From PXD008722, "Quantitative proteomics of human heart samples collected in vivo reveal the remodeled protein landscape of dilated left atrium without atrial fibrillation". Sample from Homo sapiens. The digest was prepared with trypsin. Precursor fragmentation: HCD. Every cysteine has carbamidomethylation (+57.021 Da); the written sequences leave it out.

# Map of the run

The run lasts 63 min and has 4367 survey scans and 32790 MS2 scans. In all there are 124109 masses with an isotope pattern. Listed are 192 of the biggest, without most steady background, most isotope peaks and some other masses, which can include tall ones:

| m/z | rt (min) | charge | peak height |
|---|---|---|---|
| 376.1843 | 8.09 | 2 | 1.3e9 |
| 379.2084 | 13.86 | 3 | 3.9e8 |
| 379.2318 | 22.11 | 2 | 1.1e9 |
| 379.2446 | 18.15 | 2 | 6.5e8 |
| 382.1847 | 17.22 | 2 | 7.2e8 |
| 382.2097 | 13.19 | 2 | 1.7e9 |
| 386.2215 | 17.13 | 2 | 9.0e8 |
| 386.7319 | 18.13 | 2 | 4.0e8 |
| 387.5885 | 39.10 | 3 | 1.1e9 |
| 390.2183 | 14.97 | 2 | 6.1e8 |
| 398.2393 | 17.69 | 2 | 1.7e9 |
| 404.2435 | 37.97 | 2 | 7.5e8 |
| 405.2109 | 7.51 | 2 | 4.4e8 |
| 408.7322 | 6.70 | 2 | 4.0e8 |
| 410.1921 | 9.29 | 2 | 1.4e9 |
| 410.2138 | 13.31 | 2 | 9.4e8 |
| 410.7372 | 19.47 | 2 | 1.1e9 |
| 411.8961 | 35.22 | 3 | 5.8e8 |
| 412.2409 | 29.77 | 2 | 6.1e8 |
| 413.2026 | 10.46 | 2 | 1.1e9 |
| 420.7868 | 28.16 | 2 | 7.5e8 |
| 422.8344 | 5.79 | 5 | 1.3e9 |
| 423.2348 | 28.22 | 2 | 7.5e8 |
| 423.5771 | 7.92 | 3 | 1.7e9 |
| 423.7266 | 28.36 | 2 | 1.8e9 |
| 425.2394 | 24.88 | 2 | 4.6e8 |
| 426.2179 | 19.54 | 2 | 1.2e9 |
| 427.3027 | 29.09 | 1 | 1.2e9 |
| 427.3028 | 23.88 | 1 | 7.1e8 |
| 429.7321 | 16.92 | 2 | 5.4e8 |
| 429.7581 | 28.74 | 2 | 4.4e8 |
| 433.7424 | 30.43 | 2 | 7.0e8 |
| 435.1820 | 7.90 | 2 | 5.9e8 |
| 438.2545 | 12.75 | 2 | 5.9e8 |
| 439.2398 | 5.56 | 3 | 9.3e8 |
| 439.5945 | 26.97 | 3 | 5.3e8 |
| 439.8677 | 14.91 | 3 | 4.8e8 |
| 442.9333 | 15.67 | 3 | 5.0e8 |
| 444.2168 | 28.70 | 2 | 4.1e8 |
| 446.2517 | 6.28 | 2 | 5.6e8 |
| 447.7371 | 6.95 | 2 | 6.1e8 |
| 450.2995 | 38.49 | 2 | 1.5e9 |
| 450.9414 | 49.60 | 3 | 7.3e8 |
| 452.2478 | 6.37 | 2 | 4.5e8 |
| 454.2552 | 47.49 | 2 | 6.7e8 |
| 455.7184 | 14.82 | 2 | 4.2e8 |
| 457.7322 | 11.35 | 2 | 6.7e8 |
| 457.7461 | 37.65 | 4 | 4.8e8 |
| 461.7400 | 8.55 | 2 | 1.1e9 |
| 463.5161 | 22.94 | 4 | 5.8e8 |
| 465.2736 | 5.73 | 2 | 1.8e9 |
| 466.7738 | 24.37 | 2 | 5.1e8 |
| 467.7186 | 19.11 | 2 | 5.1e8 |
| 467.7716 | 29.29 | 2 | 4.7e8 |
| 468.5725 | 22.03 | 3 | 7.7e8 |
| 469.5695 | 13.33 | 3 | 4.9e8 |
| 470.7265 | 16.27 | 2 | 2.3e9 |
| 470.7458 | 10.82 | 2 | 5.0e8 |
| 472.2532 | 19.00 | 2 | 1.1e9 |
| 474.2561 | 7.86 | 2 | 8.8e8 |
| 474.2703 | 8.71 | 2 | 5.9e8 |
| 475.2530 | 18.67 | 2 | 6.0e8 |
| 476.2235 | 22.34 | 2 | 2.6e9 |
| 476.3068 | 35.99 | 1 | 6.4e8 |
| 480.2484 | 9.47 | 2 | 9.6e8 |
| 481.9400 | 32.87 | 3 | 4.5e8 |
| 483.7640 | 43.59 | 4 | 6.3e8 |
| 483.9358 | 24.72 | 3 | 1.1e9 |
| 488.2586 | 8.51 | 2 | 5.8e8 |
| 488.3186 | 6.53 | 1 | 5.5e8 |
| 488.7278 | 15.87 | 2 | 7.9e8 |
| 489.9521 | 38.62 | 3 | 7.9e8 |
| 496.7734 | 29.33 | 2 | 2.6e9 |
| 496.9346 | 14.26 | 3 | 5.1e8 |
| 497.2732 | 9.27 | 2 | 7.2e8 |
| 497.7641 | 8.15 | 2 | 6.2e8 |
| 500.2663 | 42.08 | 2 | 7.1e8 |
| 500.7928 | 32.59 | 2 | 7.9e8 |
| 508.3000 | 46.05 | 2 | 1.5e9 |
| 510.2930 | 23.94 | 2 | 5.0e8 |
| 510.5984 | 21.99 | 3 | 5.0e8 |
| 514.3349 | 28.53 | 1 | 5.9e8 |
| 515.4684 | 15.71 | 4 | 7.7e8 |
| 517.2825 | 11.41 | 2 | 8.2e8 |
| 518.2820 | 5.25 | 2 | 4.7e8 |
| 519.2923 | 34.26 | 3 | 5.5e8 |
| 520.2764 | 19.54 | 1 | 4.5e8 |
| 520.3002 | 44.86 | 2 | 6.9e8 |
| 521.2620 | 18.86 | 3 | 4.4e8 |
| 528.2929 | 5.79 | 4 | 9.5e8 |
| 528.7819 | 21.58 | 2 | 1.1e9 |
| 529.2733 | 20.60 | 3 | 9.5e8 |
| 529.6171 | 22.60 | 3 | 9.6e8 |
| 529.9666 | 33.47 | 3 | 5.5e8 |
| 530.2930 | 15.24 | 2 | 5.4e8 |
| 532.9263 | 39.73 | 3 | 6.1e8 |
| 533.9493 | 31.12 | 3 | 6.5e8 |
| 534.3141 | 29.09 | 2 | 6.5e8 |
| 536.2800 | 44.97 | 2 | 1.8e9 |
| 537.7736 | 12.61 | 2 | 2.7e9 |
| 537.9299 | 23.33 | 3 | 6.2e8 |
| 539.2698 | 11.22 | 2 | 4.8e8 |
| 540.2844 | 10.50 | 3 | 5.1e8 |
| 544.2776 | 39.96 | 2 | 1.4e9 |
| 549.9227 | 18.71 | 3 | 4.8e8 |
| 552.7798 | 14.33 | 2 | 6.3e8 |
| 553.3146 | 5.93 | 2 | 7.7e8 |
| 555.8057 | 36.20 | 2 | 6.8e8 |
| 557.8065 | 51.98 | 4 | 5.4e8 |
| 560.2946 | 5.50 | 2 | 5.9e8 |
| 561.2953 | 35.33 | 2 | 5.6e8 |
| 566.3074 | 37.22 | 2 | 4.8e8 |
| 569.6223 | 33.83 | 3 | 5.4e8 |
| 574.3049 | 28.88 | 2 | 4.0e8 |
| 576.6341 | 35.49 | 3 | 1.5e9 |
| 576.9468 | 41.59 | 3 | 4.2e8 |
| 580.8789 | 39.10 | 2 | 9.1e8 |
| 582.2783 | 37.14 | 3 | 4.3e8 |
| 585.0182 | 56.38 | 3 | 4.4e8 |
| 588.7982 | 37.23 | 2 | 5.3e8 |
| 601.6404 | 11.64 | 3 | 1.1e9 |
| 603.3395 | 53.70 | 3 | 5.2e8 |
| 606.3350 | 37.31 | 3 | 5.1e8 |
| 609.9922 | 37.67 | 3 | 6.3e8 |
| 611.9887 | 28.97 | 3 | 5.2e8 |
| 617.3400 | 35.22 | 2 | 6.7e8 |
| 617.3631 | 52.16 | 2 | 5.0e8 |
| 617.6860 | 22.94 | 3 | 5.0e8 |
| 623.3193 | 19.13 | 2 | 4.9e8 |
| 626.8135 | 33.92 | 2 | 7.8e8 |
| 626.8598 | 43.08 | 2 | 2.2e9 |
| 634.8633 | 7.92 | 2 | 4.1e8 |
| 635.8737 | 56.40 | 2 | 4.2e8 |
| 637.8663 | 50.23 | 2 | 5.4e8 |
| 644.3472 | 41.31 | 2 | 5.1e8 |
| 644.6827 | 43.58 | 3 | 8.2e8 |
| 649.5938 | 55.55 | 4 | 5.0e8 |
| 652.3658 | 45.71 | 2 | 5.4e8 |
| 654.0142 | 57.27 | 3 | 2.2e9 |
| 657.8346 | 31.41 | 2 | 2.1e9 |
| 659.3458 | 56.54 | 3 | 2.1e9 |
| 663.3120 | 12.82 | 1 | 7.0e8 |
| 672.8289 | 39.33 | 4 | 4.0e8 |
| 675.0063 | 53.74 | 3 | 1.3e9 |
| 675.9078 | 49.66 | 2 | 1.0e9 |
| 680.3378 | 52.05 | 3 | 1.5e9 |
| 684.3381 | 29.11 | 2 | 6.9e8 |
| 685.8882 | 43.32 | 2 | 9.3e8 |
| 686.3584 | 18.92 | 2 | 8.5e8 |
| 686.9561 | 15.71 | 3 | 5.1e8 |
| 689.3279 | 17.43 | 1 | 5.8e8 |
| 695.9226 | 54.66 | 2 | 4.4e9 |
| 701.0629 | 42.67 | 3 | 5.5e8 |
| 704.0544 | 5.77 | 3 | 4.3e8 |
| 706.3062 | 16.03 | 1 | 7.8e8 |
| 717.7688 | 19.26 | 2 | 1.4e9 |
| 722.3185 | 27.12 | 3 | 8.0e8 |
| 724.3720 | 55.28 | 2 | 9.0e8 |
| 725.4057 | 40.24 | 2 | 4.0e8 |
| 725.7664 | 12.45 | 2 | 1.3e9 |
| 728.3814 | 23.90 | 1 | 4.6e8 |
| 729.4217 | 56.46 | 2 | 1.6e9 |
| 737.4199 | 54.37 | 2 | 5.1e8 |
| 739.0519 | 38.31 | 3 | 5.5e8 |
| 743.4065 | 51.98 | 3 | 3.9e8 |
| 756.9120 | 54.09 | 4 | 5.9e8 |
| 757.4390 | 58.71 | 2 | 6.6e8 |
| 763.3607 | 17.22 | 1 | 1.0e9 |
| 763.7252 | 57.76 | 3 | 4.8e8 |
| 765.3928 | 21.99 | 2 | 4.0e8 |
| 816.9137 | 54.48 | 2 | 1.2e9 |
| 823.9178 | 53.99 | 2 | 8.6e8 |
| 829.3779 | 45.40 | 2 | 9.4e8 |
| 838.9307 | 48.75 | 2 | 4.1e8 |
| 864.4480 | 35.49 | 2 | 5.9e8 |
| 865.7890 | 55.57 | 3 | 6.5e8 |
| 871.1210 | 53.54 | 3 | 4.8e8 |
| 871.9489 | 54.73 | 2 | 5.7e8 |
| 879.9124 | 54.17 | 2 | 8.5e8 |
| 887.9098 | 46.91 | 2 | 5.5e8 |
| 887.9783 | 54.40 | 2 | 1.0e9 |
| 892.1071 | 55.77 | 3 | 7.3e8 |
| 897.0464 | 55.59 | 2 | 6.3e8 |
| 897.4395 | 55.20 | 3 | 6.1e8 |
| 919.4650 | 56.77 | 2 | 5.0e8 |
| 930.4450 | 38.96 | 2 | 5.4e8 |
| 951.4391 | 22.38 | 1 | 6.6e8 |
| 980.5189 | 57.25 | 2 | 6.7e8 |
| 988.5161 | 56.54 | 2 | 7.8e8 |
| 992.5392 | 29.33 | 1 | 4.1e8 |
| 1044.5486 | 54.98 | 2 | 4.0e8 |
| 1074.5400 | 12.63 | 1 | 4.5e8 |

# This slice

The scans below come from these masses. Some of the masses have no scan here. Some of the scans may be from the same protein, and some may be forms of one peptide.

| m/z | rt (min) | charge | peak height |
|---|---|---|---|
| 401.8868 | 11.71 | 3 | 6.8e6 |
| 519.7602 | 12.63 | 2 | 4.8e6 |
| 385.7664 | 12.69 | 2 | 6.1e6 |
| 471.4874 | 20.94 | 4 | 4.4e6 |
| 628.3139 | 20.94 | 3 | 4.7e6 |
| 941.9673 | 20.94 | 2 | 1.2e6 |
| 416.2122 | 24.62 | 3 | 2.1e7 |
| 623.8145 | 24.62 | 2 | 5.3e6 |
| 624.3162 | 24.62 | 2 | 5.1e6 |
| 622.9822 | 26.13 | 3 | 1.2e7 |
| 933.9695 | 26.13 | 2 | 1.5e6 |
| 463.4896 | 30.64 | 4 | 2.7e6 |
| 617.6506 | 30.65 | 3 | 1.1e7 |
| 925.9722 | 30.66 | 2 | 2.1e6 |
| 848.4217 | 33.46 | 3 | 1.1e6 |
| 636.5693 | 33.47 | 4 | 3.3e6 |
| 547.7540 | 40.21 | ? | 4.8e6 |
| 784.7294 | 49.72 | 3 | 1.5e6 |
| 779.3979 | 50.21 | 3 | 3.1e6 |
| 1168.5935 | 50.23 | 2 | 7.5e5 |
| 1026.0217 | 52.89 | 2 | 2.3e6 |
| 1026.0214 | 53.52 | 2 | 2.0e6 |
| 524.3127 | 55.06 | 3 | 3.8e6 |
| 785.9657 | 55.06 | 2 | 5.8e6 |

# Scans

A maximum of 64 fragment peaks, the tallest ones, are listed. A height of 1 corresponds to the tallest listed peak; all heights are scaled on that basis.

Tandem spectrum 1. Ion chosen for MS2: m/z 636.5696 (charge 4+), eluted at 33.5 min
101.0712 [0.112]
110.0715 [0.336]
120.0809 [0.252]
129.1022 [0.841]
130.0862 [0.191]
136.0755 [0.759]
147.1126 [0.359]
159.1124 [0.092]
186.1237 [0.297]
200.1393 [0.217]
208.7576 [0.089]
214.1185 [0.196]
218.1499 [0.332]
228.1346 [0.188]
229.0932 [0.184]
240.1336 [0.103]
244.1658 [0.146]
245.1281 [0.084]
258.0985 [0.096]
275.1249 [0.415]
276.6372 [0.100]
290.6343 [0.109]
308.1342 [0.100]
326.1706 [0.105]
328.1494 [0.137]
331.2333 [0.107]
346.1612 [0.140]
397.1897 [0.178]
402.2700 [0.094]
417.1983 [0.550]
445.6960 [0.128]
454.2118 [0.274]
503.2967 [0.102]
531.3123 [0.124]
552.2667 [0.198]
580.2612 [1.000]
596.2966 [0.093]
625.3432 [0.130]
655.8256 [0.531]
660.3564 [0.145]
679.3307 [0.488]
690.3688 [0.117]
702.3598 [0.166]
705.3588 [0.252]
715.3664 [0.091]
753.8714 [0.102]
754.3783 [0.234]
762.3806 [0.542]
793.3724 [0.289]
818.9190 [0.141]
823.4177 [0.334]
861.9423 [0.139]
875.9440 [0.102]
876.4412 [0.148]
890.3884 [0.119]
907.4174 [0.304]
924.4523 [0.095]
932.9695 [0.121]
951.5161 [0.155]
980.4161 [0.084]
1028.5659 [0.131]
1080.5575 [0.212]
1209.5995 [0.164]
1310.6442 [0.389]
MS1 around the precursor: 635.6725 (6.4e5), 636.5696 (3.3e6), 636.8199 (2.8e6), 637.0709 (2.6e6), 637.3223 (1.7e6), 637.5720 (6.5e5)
Sequence: HHAAYVNNLNVTEEKYQ(+0.98)EALAK (99%)
Peak assignments: 147.11 y1 | 218.15 y2 | 331.23 y3 | 402.27 y4 | 531.31 y5 | 660.36 y6 | 823.42 y7 | 951.52 y8 | 1080.56 y9 | 1209.60 y10 | 1310.64 y11 | 655.83 y11++ | 705.36 y12++ | 762.38 y13++ | 818.92 y14++ | 875.94 y15++ | 932.97 y16++ | 275.12 b2 | 346.16 b3 | 417.20 b4 | 580.26 b5 | 290.63 b5++ | 679.33 b6 | 793.37 b7 | 397.19 b7++ | 907.42 b8 | 454.21 b8++ | 129.10 y1-H2O | 130.09 y1-NH3 | 200.14 y2-H2O | 596.30 y10-H2O++ | 753.87 y13-NH3++ | 924.45 y16-NH3++ | 328.15 b3-H2O | 890.39 b8-NH3 | 445.70 b8-NH3++ | 552.27 a5 | 186.12 internal VN-CO | 214.12 internal VN | 228.13 internal NL | 229.09 internal NN | 110.07 imm(H) | 136.08 imm(Y) | 876.44 y15++ isotope

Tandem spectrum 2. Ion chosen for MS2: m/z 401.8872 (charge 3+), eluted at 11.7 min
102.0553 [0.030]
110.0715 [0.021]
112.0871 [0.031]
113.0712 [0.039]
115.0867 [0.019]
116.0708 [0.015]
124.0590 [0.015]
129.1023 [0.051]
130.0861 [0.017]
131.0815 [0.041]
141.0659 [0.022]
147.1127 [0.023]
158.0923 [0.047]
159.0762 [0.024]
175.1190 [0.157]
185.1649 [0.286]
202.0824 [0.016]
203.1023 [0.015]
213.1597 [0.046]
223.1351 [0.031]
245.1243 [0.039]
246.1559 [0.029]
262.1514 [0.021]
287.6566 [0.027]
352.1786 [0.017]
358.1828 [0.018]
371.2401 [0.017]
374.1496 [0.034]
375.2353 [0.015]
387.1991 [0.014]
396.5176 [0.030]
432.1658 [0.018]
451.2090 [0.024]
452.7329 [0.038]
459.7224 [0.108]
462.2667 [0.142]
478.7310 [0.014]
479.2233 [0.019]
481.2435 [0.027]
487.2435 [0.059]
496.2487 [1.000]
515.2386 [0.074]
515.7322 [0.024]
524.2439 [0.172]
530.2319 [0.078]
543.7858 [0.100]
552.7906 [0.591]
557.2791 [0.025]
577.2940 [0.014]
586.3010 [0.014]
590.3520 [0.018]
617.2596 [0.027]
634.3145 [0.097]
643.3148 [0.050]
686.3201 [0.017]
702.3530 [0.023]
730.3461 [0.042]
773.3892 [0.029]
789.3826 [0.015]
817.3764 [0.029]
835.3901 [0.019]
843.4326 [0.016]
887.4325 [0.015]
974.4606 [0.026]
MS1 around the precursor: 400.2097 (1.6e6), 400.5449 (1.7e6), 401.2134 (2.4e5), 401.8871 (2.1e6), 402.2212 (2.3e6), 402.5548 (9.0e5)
Sequence: VLSNRGDSLSR (99%)
Peak assignments: 175.12 y1 | 262.15 y2 | 375.24 y3 | 462.27 y4 | 577.29 y5 | 634.31 y6 | 452.73 y8++ | 496.25 y9++ | 552.79 y10++ | 213.16 b2 | 158.09 y1-NH3 | 245.12 y2-NH3 | 773.39 y7-NH3 | 387.20 y7-NH3++ | 887.43 y8-NH3 | 974.46 y9-NH3 | 487.24 y9-H2O++ | 543.79 y10-H2O++ | 185.16 a2 | 202.08 internal SN | 358.18 internal SNR | 112.09 imm(R-NH3)

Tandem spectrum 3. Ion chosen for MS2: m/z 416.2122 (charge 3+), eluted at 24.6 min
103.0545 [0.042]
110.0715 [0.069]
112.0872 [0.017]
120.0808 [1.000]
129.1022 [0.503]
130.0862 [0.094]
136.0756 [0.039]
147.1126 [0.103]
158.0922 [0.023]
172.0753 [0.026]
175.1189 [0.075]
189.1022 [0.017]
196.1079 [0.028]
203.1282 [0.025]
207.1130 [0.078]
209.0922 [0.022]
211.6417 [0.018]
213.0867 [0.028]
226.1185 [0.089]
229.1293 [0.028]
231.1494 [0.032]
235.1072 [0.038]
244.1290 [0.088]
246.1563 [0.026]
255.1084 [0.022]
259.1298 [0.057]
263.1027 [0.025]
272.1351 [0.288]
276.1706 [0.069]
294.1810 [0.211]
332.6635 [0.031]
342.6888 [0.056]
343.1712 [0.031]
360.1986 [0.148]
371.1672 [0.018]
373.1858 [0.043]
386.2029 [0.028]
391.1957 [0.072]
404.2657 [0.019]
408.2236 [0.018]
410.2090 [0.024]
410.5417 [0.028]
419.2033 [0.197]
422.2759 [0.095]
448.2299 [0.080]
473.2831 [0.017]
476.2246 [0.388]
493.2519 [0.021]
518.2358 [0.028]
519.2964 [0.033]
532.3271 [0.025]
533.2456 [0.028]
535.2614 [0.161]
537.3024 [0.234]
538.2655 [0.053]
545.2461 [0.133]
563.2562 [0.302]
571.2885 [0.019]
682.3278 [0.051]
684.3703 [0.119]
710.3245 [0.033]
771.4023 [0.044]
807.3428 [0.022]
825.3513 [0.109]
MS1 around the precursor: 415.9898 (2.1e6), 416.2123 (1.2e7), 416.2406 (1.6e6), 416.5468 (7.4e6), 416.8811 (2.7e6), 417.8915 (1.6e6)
Sequence: RDFGSFDKFK (99%)
Peak assignments: 147.11 y1 | 294.18 y2 | 422.28 y3 | 211.64 y3++ | 537.30 y4 | 684.37 y5 | 342.69 y5++ | 771.40 y6 | 386.20 y6++ | 272.14 b2 | 419.20 b3 | 476.22 b4 | 563.26 b5 | 710.32 b6 | 825.35 b7 | 129.10 y1-H2O | 130.09 y1-NH3 | 276.17 y2-H2O | 404.27 y3-H2O | 203.13 y3-NH3++ | 519.30 y4-H2O | 255.11 b2-NH3 | 545.25 b5-H2O | 807.34 b7-H2O | 448.23 a4 | 535.26 a5 | 682.33 a6 | 410.21 prec-H2O+++ | 207.11 internal SF-CO | 235.11 internal SF | 244.13 internal DK | 263.10 internal DF | 391.20 internal FDK | 538.27 internal FDKF | 112.09 imm(R-NH3) | 120.08 imm(F) | 410.54 prec-H2O+++ isotope

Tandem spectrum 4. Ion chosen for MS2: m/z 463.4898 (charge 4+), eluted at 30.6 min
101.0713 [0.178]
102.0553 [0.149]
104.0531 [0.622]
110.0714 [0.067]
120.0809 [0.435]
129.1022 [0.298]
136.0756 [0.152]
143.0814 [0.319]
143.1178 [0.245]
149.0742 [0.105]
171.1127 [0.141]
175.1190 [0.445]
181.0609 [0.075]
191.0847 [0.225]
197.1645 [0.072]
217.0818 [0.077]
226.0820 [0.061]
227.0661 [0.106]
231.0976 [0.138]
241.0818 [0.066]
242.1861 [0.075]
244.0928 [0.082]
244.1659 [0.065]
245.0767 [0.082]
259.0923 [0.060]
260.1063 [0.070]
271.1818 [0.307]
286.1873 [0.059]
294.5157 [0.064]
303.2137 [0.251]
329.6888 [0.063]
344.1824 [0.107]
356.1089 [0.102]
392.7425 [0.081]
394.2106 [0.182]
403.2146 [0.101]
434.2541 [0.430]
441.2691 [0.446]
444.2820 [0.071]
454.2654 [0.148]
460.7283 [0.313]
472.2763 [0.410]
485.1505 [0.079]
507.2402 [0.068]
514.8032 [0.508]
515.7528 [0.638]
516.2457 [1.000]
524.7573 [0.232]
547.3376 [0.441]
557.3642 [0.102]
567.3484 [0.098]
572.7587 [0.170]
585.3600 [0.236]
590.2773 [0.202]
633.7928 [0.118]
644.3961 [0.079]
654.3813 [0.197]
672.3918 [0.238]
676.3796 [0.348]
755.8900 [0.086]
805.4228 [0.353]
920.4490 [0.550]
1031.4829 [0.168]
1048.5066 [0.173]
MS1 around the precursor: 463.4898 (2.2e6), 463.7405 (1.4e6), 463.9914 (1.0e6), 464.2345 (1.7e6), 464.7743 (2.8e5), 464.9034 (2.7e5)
Sequence: KLTELSMQDEELMKR (99%)
Peak assignments: 175.12 y1 | 303.21 y2 | 434.25 y3 | 547.34 y4 | 676.38 y5 | 805.42 y6 | 403.21 y6++ | 920.45 y7 | 460.73 y7++ | 1048.51 y8 | 524.76 y8++ | 590.28 y9++ | 633.79 y10++ | 242.19 b2 | 472.28 b4 | 585.36 b5 | 672.39 b6 | 286.19 y2-NH3 | 329.69 y5-H2O++ | 394.21 y6-H2O++ | 1031.48 y8-NH3 | 515.75 y8-H2O++ | 516.25 y8-NH3++ | 454.27 b4-H2O | 567.35 b5-H2O | 654.38 b6-H2O | 444.28 a4 | 557.36 a5 | 644.40 a6 | 217.08 internal DE-CO | 227.07 internal DE-H2O | 231.10 internal TE | 241.08 internal EE-H2O | 244.09 internal QD | 245.08 internal DE | 259.09 internal EE | 260.11 internal MQ | 344.18 internal LTE | 101.07 imm(Q) | 102.06 imm(E) | 104.05 imm(M)

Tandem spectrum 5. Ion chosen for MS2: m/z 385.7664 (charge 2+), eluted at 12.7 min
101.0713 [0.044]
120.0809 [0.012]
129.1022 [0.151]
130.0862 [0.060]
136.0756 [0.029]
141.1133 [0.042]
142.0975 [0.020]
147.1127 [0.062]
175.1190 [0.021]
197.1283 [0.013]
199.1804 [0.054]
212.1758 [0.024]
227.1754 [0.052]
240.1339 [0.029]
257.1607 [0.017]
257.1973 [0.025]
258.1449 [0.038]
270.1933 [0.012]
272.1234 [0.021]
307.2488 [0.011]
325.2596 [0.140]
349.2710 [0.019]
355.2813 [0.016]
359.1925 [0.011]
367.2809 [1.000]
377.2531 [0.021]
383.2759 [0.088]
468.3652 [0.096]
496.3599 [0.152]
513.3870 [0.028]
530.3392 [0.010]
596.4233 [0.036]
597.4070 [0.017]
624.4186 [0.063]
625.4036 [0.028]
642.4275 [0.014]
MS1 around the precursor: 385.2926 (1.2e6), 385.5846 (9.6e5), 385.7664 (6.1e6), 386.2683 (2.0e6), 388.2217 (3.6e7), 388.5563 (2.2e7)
Sequence: not identified

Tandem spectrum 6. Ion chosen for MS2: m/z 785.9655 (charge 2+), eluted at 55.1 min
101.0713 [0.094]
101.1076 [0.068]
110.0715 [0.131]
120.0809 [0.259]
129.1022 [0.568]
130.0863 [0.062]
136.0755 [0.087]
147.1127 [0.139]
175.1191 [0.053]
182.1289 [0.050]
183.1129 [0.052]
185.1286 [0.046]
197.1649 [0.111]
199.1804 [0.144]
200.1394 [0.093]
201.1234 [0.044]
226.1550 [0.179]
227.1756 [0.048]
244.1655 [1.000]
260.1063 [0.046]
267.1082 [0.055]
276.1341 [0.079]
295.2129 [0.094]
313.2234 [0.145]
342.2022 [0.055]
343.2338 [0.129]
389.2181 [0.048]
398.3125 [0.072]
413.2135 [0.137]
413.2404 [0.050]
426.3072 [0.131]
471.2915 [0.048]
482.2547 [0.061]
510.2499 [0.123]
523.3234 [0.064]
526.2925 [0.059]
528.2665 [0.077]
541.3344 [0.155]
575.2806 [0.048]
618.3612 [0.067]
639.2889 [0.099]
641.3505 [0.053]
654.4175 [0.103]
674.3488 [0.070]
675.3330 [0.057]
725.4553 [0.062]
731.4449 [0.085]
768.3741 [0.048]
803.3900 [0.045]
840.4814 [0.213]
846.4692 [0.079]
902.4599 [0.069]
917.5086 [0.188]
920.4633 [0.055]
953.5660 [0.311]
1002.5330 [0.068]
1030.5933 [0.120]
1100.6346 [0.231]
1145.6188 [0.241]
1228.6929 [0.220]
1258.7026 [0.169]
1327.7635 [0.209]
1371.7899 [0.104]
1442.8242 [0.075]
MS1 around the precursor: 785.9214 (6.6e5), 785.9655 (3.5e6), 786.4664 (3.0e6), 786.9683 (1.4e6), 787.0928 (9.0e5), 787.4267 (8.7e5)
Sequence: KALLDIADLFQVPK (99%)
Peak assignments: 147.11 y1 | 244.17 y2 | 343.23 y3 | 471.29 y4 | 618.36 y5 | 731.44 y6 | 846.47 y7 | 917.51 y8 | 1030.59 y9 | 1145.62 y10 | 1258.70 y11 | 1371.79 y12 | 1442.82 y13 | 200.14 b2 | 313.22 b3 | 426.31 b4 | 541.33 b5 | 654.42 b6 | 725.46 b7 | 840.48 b8 | 953.57 b9 | 1100.63 b10 | 1228.69 b11 | 1327.76 b12 | 129.10 y1-H2O | 130.09 y1-NH3 | 226.16 y2-H2O | 182.13 b2-H2O | 183.11 b2-NH3 | 295.21 b3-H2O | 523.32 b5-H2O | 101.11 a1 | 398.31 a4 | 185.13 internal AL | 199.18 internal LL-CO | 227.18 internal LL | 276.13 internal FQ | 342.20 internal LLD | 389.22 internal LFQ | 413.24 internal ALLD | 101.07 imm(Q) | 120.08 imm(F)

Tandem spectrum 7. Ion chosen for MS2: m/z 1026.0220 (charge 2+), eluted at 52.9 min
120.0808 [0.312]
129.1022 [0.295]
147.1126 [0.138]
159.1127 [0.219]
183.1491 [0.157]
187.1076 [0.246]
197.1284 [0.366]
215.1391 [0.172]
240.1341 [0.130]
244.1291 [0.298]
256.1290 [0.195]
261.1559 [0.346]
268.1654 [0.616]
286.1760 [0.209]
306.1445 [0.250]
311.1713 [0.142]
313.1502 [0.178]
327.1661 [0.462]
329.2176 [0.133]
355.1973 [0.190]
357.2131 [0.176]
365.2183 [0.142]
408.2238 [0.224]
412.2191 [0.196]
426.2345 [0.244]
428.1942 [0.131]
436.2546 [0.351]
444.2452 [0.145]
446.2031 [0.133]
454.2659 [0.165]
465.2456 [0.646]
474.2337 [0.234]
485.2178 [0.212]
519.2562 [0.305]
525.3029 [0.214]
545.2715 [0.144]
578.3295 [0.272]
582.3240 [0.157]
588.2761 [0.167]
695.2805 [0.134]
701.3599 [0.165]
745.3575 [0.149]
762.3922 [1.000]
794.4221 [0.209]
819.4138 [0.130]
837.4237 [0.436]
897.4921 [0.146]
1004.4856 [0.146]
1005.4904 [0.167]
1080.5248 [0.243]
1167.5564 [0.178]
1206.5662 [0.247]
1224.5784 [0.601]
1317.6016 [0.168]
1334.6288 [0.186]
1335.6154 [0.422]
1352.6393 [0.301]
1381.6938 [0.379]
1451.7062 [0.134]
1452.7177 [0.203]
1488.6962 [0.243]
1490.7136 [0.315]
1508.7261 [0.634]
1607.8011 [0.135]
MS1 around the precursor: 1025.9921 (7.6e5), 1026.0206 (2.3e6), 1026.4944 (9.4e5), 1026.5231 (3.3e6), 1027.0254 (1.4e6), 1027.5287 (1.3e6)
Sequence: LTAASVGVQGSGWGW(+15.99)LGFNK (75%)
Peak assignments: 147.11 y1 | 261.16 y2 | 408.22 y3 | 465.25 y4 | 578.33 y5 | 837.42 y7 | 1080.52 y9 | 1167.56 y10 | 1224.58 y11 | 1352.64 y12 | 1451.71 y13 | 1508.73 y14 | 1607.80 y15 | 215.14 b2 | 286.18 b3 | 357.21 b4 | 444.25 b5 | 129.10 y1-H2O | 244.13 y2-NH3 | 1206.57 y11-H2O | 1334.63 y12-H2O | 1335.62 y12-NH3 | 1490.71 y14-H2O | 197.13 b2-H2O | 268.17 b3-H2O | 426.23 b5-H2O | 525.30 b6-H2O | 582.32 b7-H2O | 329.22 a4 | 159.11 internal SV-CO | 187.11 internal SV | 120.08 imm(F) | 1452.72 y13 isotope

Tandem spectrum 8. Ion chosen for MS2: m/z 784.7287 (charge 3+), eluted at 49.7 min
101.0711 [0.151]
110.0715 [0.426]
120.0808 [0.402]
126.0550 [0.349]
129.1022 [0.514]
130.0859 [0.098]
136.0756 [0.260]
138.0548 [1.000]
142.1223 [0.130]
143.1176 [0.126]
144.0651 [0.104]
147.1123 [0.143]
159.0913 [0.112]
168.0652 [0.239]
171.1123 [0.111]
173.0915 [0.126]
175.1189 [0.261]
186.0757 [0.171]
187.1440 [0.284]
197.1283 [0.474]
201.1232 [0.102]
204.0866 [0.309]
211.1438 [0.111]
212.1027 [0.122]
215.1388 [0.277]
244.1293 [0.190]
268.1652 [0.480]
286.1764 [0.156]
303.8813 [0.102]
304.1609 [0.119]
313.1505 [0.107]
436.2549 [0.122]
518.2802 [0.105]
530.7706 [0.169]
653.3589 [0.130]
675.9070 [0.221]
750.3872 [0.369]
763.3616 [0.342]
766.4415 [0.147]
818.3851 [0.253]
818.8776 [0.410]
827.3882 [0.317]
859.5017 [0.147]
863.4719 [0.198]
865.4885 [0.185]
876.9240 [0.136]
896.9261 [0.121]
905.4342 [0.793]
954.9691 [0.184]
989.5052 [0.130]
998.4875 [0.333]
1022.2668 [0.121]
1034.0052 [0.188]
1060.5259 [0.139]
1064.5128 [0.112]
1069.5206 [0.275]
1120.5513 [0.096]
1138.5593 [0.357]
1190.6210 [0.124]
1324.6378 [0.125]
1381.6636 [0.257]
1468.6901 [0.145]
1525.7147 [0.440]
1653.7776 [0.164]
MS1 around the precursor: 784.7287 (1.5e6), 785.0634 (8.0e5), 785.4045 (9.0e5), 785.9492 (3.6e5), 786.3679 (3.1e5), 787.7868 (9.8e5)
Sequence: LTAASVGVQGSGWGW(+31.99)LGFNKER (90%)
Peak assignments: 175.12 y1 | 304.16 y2 | 750.39 y6 | 863.47 y7 | 1138.56 y9 | 1324.64 y10 | 1381.66 y11 | 1468.69 y12 | 1525.71 y13 | 763.36 y13++ | 1653.78 y14 | 827.39 y14++ | 876.92 y15++ | 905.43 y16++ | 954.97 y17++ | 998.49 y18++ | 1034.01 y19++ | 1069.52 y20++ | 215.14 b2 | 286.18 b3 | 1064.51 y8-NH3 | 1120.55 y9-H2O | 818.39 y14-H2O++ | 818.88 y14-NH3++ | 896.93 y16-NH3++ | 1060.53 y20-H2O++ | 197.13 b2-H2O | 268.17 b3-H2O | 187.14 a2 | 143.12 internal LG-CO | 171.11 internal LG | 173.09 internal TA | 244.13 internal TAA | 101.07 imm(Q) | 120.08 imm(F) | 159.09 imm(W)

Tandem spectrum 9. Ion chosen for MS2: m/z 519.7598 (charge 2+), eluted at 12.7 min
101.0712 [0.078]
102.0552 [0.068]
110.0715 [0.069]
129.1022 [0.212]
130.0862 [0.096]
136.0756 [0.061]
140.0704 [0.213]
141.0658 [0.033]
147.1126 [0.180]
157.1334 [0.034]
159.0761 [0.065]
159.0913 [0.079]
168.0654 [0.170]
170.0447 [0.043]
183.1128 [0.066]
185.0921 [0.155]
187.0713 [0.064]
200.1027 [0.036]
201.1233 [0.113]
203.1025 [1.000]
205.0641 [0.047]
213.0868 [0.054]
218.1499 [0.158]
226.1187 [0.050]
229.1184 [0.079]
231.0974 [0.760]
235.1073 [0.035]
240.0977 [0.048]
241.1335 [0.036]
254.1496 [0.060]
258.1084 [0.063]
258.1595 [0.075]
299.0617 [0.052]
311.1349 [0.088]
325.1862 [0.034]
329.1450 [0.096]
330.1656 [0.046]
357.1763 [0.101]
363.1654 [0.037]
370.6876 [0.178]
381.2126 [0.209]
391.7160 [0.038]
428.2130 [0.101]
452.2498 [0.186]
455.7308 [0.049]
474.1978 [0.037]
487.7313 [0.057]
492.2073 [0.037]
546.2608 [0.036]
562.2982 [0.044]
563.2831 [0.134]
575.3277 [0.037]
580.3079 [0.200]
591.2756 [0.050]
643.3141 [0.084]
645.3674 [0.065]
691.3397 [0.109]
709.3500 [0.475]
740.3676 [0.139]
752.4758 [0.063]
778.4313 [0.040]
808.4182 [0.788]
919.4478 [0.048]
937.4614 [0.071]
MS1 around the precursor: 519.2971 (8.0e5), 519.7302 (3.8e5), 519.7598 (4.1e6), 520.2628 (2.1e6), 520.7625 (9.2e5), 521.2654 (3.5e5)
Sequence: TEVEQAYAK (99%)
Peak assignments: 147.11 y1 | 218.15 y2 | 381.21 y3 | 452.25 y4 | 580.31 y5 | 709.35 y6 | 808.42 y7 | 937.46 y8 | 231.10 b2 | 330.17 b3 | 129.10 y1-H2O | 130.09 y1-NH3 | 201.12 y2-NH3 | 563.28 y5-NH3 | 691.34 y6-H2O | 919.45 y8-H2O | 213.09 b2-H2O | 203.10 a2 | 200.10 internal QA | 229.12 internal EV | 235.11 internal AY | 240.10 internal EQ-H2O | 258.11 internal EQ | 311.13 internal EQA-H2O | 329.15 internal EQA | 357.18 internal VEQ | 363.17 internal QAY | 428.21 internal VEQA | 492.21 internal EQAY | 101.07 imm(Q) | 102.06 imm(E) | 136.08 imm(Y)

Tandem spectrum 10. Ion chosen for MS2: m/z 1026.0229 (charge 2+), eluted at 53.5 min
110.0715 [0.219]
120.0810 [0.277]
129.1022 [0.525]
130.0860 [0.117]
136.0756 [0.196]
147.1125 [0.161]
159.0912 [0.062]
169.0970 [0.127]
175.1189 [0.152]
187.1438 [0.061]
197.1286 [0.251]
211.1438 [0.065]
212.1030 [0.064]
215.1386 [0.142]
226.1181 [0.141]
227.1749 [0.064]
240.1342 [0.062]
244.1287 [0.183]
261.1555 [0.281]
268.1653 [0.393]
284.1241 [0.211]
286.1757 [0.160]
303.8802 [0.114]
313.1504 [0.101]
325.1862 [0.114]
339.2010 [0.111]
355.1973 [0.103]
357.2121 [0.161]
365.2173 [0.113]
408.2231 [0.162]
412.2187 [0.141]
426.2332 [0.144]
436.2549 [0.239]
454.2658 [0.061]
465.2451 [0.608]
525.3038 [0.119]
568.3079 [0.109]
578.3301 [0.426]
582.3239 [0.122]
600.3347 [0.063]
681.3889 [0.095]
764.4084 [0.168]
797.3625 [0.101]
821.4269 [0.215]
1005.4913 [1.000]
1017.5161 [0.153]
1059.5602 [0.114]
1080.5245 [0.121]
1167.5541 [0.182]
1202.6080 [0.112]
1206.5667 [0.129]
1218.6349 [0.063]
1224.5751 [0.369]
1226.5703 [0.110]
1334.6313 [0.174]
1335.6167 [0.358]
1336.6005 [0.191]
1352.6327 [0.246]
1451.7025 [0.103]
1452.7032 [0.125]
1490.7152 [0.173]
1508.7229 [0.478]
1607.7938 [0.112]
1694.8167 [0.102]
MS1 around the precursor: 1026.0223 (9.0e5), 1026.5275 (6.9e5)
Relative to scan 8, this peptide measures about 301.13 Da lighter. Shared peaks include scan 8's b2 and b3. Moved by the same mass: scan 8's y11 to 1080.52 (y9 here), y12 to 1167.55 (y10 here), y13 to 1224.58 (y11 here), y14 to 1352.63 (y12 here).
Sequence: LTAASVGVQGSGW(+15.99)GWLGFNK (75%)
Peak assignments: 147.11 y1 | 261.16 y2 | 408.22 y3 | 465.25 y4 | 578.33 y5 | 764.41 y6 | 821.43 y7 | 1080.52 y9 | 1167.55 y10 | 1224.58 y11 | 1352.63 y12 | 1451.70 y13 | 1508.72 y14 | 1607.79 y15 | 1694.82 y16 | 215.14 b2 | 286.18 b3 | 357.21 b4 | 600.33 b7 | 129.10 y1-H2O | 130.09 y1-NH3 | 244.13 y2-NH3 | 1206.57 y11-H2O | 1334.63 y12-H2O | 1335.62 y12-NH3 | 1490.72 y14-H2O | 197.13 b2-H2O | 268.17 b3-H2O | 339.20 b4-H2O | 426.23 b5-H2O | 525.30 b6-H2O | 582.32 b7-H2O | 681.39 b8-H2O | 187.14 a2 | 120.08 imm(F) | 159.09 imm(W) | 1452.70 y13 isotope

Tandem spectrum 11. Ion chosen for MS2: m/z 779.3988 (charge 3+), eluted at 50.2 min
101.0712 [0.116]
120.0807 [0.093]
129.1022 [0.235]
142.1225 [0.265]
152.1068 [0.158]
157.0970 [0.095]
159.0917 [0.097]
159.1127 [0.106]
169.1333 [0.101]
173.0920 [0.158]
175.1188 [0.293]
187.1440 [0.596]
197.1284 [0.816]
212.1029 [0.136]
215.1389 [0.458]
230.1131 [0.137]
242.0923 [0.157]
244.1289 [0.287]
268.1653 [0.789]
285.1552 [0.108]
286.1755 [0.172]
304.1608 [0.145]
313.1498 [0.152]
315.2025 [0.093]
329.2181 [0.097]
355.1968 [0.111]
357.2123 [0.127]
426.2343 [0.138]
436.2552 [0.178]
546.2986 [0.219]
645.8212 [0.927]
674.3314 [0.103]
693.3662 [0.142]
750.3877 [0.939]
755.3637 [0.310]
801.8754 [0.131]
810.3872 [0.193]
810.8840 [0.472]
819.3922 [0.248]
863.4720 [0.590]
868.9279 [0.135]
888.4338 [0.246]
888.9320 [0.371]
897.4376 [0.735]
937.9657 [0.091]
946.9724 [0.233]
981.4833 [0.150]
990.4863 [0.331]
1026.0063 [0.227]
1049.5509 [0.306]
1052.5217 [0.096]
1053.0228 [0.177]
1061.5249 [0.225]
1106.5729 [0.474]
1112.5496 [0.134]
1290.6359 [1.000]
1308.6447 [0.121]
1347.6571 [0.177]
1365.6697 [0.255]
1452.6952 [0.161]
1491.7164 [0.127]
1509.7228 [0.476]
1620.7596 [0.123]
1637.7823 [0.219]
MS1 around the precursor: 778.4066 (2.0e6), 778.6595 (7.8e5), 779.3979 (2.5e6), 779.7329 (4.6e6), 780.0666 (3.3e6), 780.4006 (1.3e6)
Against scan 8, this peptide measures about 15.99 Da lighter. The peaks in common include scan 8's b2, b3, y1, y2, y6 and y7. Moved by the same mass, divided by the ion's charge: scan 8's y10 to 1308.64, y11 to 1365.67, y12 to 1452.70, y13 to 1509.72, y13++ to 755.36.
Sequence: LTAASVGVQGSGW(+15.99)GWLGFNKER (90%)
Peak assignments: 175.12 y1 | 304.16 y2 | 546.30 y4 | 693.37 y5 | 750.39 y6 | 863.47 y7 | 1049.55 y8 | 1106.57 y9 | 1308.64 y10 | 1365.67 y11 | 1452.70 y12 | 1509.72 y13 | 755.36 y13++ | 1637.78 y14 | 819.39 y14++ | 868.93 y15++ | 897.44 y16++ | 946.97 y17++ | 990.49 y18++ | 1026.01 y19++ | 1061.52 y20++ | 215.14 b2 | 286.18 b3 | 357.21 b4 | 1290.64 y10-H2O | 645.82 y10-H2O++ | 1347.66 y11-H2O | 674.33 y11-H2O++ | 1491.72 y13-H2O | 1620.76 y14-NH3 | 810.39 y14-H2O++ | 810.88 y14-NH3++ | 888.43 y16-H2O++ | 888.93 y16-NH3++ | 937.97 y17-H2O++ | 981.48 y18-H2O++ | 1052.52 y20-H2O++ | 197.13 b2-H2O | 268.17 b3-H2O | 426.23 b5-H2O | 187.14 a2 | 329.22 a4 | 129.10 internal VG-CO | 157.10 internal VG | 173.09 internal TA | 212.10 internal AAS-H2O | 230.11 internal AAS | 244.13 internal TAA | 285.16 internal GVQ | 101.07 imm(Q) | 120.08 imm(F) | 159.09 imm(W) | 1053.02 y20-H2O++ isotope

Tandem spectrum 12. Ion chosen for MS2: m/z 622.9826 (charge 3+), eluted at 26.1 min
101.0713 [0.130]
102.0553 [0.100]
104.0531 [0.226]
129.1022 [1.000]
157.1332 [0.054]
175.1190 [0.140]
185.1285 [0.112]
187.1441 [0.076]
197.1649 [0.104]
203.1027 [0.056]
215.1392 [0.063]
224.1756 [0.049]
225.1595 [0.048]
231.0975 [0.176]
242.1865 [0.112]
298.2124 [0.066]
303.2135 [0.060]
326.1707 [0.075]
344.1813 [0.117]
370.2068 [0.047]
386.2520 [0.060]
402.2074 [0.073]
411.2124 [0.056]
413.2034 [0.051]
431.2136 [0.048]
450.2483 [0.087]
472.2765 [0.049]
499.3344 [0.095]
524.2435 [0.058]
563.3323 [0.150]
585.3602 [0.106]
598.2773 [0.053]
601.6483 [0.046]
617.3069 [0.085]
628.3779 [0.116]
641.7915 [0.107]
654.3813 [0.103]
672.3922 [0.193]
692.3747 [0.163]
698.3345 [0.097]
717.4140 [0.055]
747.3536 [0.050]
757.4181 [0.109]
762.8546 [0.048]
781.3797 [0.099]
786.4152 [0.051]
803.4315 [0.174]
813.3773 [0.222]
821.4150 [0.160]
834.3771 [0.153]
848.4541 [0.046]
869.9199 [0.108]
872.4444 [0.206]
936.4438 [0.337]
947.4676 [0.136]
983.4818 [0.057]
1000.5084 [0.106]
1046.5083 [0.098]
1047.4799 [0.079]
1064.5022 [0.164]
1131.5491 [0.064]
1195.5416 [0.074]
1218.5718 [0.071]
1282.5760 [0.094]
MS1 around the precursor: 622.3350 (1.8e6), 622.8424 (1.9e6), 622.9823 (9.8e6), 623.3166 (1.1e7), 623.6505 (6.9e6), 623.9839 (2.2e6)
Relative to scan 4, the neutral mass is about 16.00 Da heavier. Shared peaks include that scan's b2, b4, b5, b6, y1 and y2. Moved by the same mass, divided by the ion's charge: scan 4's y3 to 450.25, y4 to 563.33, y5 to 692.37, y6 to 821.42, y6++ to 411.21.
Sequence: KLTELSMQDEELM(+15.99)KR (99%)
Peak assignments: 175.12 y1 | 303.21 y2 | 450.25 y3 | 563.33 y4 | 692.37 y5 | 821.42 y6 | 411.21 y6++ | 936.44 y7 | 1064.50 y8 | 1195.54 y9 | 598.28 y9++ | 1282.58 y10 | 641.79 y10++ | 698.33 y11++ | 762.85 y12++ | 813.38 y13++ | 869.92 y14++ | 242.19 b2 | 472.28 b4 | 585.36 b5 | 672.39 b6 | 803.43 b7 | 1046.51 b9 | 386.25 y3-CH4SO | 499.33 y4-CH4SO | 628.38 y5-CH4SO | 757.42 y6-CH4SO | 402.21 y6-H2O++ | 872.44 y7-CH4SO | 1000.51 y8-CH4SO | 1047.48 y8-NH3 | 524.24 y8-NH3++ | 1131.55 y9-CH4SO | 1218.57 y10-CH4SO | 781.38 y13-CH4SO++ | 224.18 b2-H2O | 225.16 b2-NH3 | 654.38 b6-H2O | 601.65 prec-CH4SO+++ | 617.31 prec-NH3+++ | 187.14 internal LT-CO | 203.10 internal TE-CO | 215.14 internal LT | 231.10 internal TE | 326.17 internal LTE-H2O | 344.18 internal LTE | 431.21 internal TELS | 101.07 imm(Q) | 102.06 imm(E) | 104.05 imm(M)

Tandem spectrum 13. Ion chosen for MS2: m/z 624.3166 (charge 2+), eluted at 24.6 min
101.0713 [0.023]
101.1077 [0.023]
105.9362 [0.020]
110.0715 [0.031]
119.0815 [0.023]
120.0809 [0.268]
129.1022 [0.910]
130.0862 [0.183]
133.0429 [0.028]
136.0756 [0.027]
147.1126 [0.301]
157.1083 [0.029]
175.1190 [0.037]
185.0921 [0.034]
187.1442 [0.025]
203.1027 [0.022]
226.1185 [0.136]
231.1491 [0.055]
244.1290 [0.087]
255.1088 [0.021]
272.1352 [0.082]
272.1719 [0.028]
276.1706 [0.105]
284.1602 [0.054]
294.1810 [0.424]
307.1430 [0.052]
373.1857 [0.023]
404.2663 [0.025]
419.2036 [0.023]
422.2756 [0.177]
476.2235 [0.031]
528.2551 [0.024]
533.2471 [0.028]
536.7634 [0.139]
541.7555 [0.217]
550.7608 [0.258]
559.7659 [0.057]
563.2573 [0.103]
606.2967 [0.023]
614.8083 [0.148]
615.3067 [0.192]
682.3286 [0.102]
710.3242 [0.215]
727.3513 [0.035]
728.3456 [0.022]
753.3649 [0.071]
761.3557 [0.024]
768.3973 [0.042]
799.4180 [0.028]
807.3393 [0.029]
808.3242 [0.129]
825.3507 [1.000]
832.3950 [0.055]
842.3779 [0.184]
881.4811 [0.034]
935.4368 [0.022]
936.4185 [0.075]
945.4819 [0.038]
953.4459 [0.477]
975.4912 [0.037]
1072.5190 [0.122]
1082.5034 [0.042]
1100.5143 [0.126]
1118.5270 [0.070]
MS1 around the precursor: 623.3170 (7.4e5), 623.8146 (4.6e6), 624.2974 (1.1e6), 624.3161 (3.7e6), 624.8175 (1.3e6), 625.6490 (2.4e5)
Sequence: RDFGSFDKFK with an M+1 precursor (99%)
Peak assignments: 147.11 y1 | 294.18 y2 | 422.28 y3 | 975.49 y8 | 272.14 b2 | 419.20 b3 | 476.22 b4 | 563.26 b5 | 710.32 b6 | 825.35 b7 | 953.45 b8 | 1100.51 b9 | 550.76 b9++ | 129.10 y1-H2O | 130.09 y1-NH3 | 276.17 y2-H2O | 404.27 y3-H2O | 536.76 y9-H2O++ | 255.11 b2-NH3 | 807.34 b7-H2O | 808.32 b7-NH3 | 935.44 b8-H2O | 936.42 b8-NH3 | 1082.50 b9-H2O | 541.76 b9-H2O++ | 682.33 a6 | 1072.52 a9 | 614.81 prec-H2O++ | 244.13 internal DK | 101.11 imm(K) | 120.08 imm(F) | 615.31 prec-H2O++ isotope

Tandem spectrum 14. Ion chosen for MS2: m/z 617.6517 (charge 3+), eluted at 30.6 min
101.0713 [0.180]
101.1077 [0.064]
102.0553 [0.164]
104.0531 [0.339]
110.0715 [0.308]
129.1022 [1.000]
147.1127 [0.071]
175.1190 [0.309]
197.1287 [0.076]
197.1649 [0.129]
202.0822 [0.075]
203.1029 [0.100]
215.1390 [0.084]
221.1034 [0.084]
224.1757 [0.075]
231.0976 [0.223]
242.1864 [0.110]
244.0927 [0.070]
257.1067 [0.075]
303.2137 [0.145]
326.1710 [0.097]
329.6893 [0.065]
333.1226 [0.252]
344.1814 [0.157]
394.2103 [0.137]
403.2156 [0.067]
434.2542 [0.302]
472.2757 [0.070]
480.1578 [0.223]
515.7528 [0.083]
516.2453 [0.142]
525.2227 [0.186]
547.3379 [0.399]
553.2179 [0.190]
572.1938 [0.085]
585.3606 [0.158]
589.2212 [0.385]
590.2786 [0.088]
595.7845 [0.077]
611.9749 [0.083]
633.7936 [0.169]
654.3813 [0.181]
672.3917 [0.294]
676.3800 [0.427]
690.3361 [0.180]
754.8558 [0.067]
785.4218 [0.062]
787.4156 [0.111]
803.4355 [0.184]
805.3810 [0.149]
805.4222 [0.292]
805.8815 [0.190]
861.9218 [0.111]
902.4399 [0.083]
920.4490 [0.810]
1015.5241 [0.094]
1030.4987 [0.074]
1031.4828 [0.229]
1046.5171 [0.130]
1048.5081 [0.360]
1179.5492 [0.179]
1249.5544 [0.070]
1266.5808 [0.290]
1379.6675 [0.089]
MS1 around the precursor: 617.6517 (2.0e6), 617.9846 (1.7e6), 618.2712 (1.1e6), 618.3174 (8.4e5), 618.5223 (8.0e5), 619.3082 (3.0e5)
Same neutral mass as scan 4, in a different charge state and at about the same time. The peaks in common include scan 4's y4, y5, y6, y6++, y7, y8, y9++ and y10++.
Sequence: KLTELSMQDEELMKR (99%)
Peak assignments: 175.12 y1 | 303.21 y2 | 434.25 y3 | 547.34 y4 | 676.38 y5 | 805.42 y6 | 403.22 y6++ | 920.45 y7 | 1048.51 y8 | 1179.55 y9 | 590.28 y9++ | 1266.58 y10 | 633.79 y10++ | 1379.67 y11 | 690.34 y11++ | 754.86 y12++ | 805.38 y13++ | 861.92 y14++ | 242.19 b2 | 472.28 b4 | 585.36 b5 | 672.39 b6 | 803.44 b7 | 1046.52 b9 | 329.69 y5-H2O++ | 787.42 y6-H2O | 394.21 y6-H2O++ | 902.44 y7-H2O | 1030.50 y8-H2O | 1031.48 y8-NH3 | 515.75 y8-H2O++ | 516.25 y8-NH3++ | 1249.55 y10-NH3 | 224.18 b2-H2O | 654.38 b6-H2O | 785.42 b7-H2O | 101.11 a1 | 611.97 prec-NH3+++ | 197.13 internal LT-H2O | 203.10 internal TE-CO | 215.14 internal LT | 231.10 internal TE | 244.09 internal QD | 326.17 internal LTE-H2O | 344.18 internal LTE | 101.07 imm(Q) | 102.06 imm(E) | 104.05 imm(M) | 805.88 y13++ isotope

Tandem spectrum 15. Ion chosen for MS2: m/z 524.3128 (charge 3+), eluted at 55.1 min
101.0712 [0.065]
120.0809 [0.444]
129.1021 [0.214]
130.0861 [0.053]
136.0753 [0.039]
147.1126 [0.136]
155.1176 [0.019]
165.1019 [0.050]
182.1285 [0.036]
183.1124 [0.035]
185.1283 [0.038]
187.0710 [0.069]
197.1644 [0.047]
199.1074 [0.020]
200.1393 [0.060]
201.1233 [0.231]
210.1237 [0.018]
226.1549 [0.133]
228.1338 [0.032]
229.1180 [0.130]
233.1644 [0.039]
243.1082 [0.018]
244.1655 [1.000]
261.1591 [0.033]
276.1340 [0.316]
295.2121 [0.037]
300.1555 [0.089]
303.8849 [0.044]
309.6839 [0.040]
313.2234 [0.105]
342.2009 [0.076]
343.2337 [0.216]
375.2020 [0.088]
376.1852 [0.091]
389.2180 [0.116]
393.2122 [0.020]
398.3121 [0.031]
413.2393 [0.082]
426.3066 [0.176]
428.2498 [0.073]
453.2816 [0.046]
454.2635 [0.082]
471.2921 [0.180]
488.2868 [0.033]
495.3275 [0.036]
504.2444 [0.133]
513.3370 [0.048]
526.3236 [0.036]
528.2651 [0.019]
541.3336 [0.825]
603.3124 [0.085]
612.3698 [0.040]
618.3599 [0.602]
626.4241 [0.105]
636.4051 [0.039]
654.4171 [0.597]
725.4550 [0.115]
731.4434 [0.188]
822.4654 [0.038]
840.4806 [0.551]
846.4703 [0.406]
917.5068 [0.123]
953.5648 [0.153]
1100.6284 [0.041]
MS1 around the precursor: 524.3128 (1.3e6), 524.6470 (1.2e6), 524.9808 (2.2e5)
Same neutral mass as scan 6, in a different charge state and at about the same time. Recurring here: that scan's y1, y2, y3, y4, y5, y6, y7 and y8.
Sequence: KALLDIADLFQVPK (99%)
Peak assignments: 147.11 y1 | 244.17 y2 | 343.23 y3 | 471.29 y4 | 618.36 y5 | 309.68 y5++ | 731.44 y6 | 846.47 y7 | 917.51 y8 | 200.14 b2 | 313.22 b3 | 426.31 b4 | 541.33 b5 | 654.42 b6 | 725.46 b7 | 840.48 b8 | 953.56 b9 | 1100.63 b10 | 129.10 y1-H2O | 130.09 y1-NH3 | 226.15 y2-H2O | 453.28 y4-H2O | 454.26 y4-NH3 | 182.13 b2-H2O | 183.11 b2-NH3 | 295.21 b3-H2O | 636.41 b6-H2O | 822.47 b8-H2O | 398.31 a4 | 513.34 a5 | 626.42 a6 | 185.13 internal AL | 187.07 internal AD | 201.12 internal LD-CO | 228.13 internal QV | 229.12 internal LD | 233.16 internal LF-CO | 261.16 internal LF | 276.13 internal FQ | 300.16 internal DIA | 342.20 internal LLD | 375.20 internal FQV | 376.19 internal DLF | 389.22 internal LFQ | 413.24 internal ALLD | 488.29 internal LFQV | 504.24 internal DLFQ | 101.07 imm(Q) | 120.08 imm(F)

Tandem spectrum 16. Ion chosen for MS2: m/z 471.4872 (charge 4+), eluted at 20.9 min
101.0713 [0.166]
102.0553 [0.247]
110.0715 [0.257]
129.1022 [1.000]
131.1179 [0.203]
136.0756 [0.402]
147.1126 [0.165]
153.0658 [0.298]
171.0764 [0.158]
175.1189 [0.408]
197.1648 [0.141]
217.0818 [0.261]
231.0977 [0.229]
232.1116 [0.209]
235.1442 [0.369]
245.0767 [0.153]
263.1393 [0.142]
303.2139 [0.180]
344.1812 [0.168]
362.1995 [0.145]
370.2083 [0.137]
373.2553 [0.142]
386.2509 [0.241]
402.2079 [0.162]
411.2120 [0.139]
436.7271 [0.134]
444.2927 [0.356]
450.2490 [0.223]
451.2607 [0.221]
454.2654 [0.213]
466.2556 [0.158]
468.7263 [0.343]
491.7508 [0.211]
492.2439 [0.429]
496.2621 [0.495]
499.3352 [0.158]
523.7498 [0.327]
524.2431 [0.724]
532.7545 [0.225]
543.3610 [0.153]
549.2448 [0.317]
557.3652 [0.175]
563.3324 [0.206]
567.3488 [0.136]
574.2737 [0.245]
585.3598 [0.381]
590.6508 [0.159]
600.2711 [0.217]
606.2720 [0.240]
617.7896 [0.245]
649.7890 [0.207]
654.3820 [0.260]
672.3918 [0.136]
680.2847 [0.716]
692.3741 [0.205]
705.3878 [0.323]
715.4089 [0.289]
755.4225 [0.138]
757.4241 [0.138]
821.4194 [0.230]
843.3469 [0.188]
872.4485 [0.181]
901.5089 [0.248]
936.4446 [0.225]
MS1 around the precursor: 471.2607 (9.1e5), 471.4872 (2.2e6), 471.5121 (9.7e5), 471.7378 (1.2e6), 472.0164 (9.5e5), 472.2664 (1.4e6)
Against scan 12, the neutral mass is about 15.99 Da heavier. Shared peaks include that scan's y1, y2, y3, y4, y5, y6, y6++ and y7. Shifted by that mass, divided by the ion's charge: scan 12's y9++ to 606.27, y10++ to 649.79.
Sequence: KLTELSM(+15.99)QDEELM(+15.99)KR (99%)
Peak assignments: 175.12 y1 | 303.21 y2 | 450.25 y3 | 563.33 y4 | 692.37 y5 | 821.42 y6 | 411.21 y6++ | 936.44 y7 | 468.73 y7++ | 532.75 y8++ | 606.27 y9++ | 649.79 y10++ | 585.36 b5 | 672.39 b6 | 386.25 y3-CH4SO | 499.34 y4-CH4SO | 757.42 y6-CH4SO | 402.21 y6-H2O++ | 872.45 y7-CH4SO | 436.73 y7-CH4SO++ | 523.75 y8-H2O++ | 524.24 y8-NH3++ | 574.27 y9-CH4SO++ | 617.79 y10-CH4SO++ | 454.27 b4-H2O | 567.35 b5-H2O | 654.38 b6-H2O | 557.37 a5 | 344.18 internal LTE | 101.07 imm(Q) | 102.06 imm(E)

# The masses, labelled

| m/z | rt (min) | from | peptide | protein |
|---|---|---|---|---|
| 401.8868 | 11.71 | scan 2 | VLSNRGDSLSR | TRIP10 |
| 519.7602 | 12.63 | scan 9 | TEVEQAYAK | TRIP10 |
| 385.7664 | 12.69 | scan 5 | unassigned | - |
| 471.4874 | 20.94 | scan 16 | KLTELSM(+15.99)QDEELM(+15.99)KR | TIMM10 |
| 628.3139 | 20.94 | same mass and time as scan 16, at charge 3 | KLTELSM(+15.99)QDEELM(+15.99)KR | TIMM10 |
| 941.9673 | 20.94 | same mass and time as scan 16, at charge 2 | KLTELSM(+15.99)QDEELM(+15.99)KR | TIMM10 |
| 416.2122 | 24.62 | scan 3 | RDFGSFDKFK | SOD2 |
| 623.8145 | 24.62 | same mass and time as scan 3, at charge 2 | RDFGSFDKFK | SOD2 |
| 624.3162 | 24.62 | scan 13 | RDFGSFDKFK with an M+1 precursor | SOD2 |
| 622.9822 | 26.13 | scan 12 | KLTELSMQDEELM(+15.99)KR | TIMM10 |
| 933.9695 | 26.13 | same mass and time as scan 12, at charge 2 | KLTELSMQDEELM(+15.99)KR | TIMM10 |
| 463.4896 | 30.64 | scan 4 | KLTELSMQDEELMKR | TIMM10 |
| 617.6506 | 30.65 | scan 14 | KLTELSMQDEELMKR | TIMM10 |
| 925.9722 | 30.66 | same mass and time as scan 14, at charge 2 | KLTELSMQDEELMKR | TIMM10 |
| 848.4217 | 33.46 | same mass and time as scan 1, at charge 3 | HHAAYVNNLNVTEEKYQ(+0.98)EALAK | SOD2 |
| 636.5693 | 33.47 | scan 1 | HHAAYVNNLNVTEEKYQ(+0.98)EALAK | SOD2 |
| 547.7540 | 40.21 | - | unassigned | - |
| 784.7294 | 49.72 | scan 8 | LTAASVGVQGSGWGW(+31.99)LGFNKER | SOD2 |
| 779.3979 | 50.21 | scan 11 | LTAASVGVQGSGW(+15.99)GWLGFNKER | SOD2 |
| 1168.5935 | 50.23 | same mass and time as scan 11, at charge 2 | LTAASVGVQGSGW(+15.99)GWLGFNKER | SOD2 |
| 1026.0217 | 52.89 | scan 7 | LTAASVGVQGSGWGW(+15.99)LGFNK (uncertain) | SOD2, if the peptide is right |
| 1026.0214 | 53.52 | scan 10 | LTAASVGVQGSGW(+15.99)GWLGFNK (uncertain) | SOD2, if the peptide is right |
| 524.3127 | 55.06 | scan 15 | KALLDIADLFQVPK | CPT1B |
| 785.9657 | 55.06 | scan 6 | KALLDIADLFQVPK | CPT1B |

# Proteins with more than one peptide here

- Scans 1, 3, 8, 11 and 13: 3 peptides of Superoxide dismutase [Mn], mitochondrial (SOD2, P04179). These scans cover residues 54-75, 123-132 and 135-156 of its 222 residues. Scans 7 and 10 may belong here too.
- Scans 2 and 9: 2 peptides of Cdc42-interacting protein 4 (TRIP10, Q15642). These scans cover residues 36-44 and 475-485 of its 601 residues.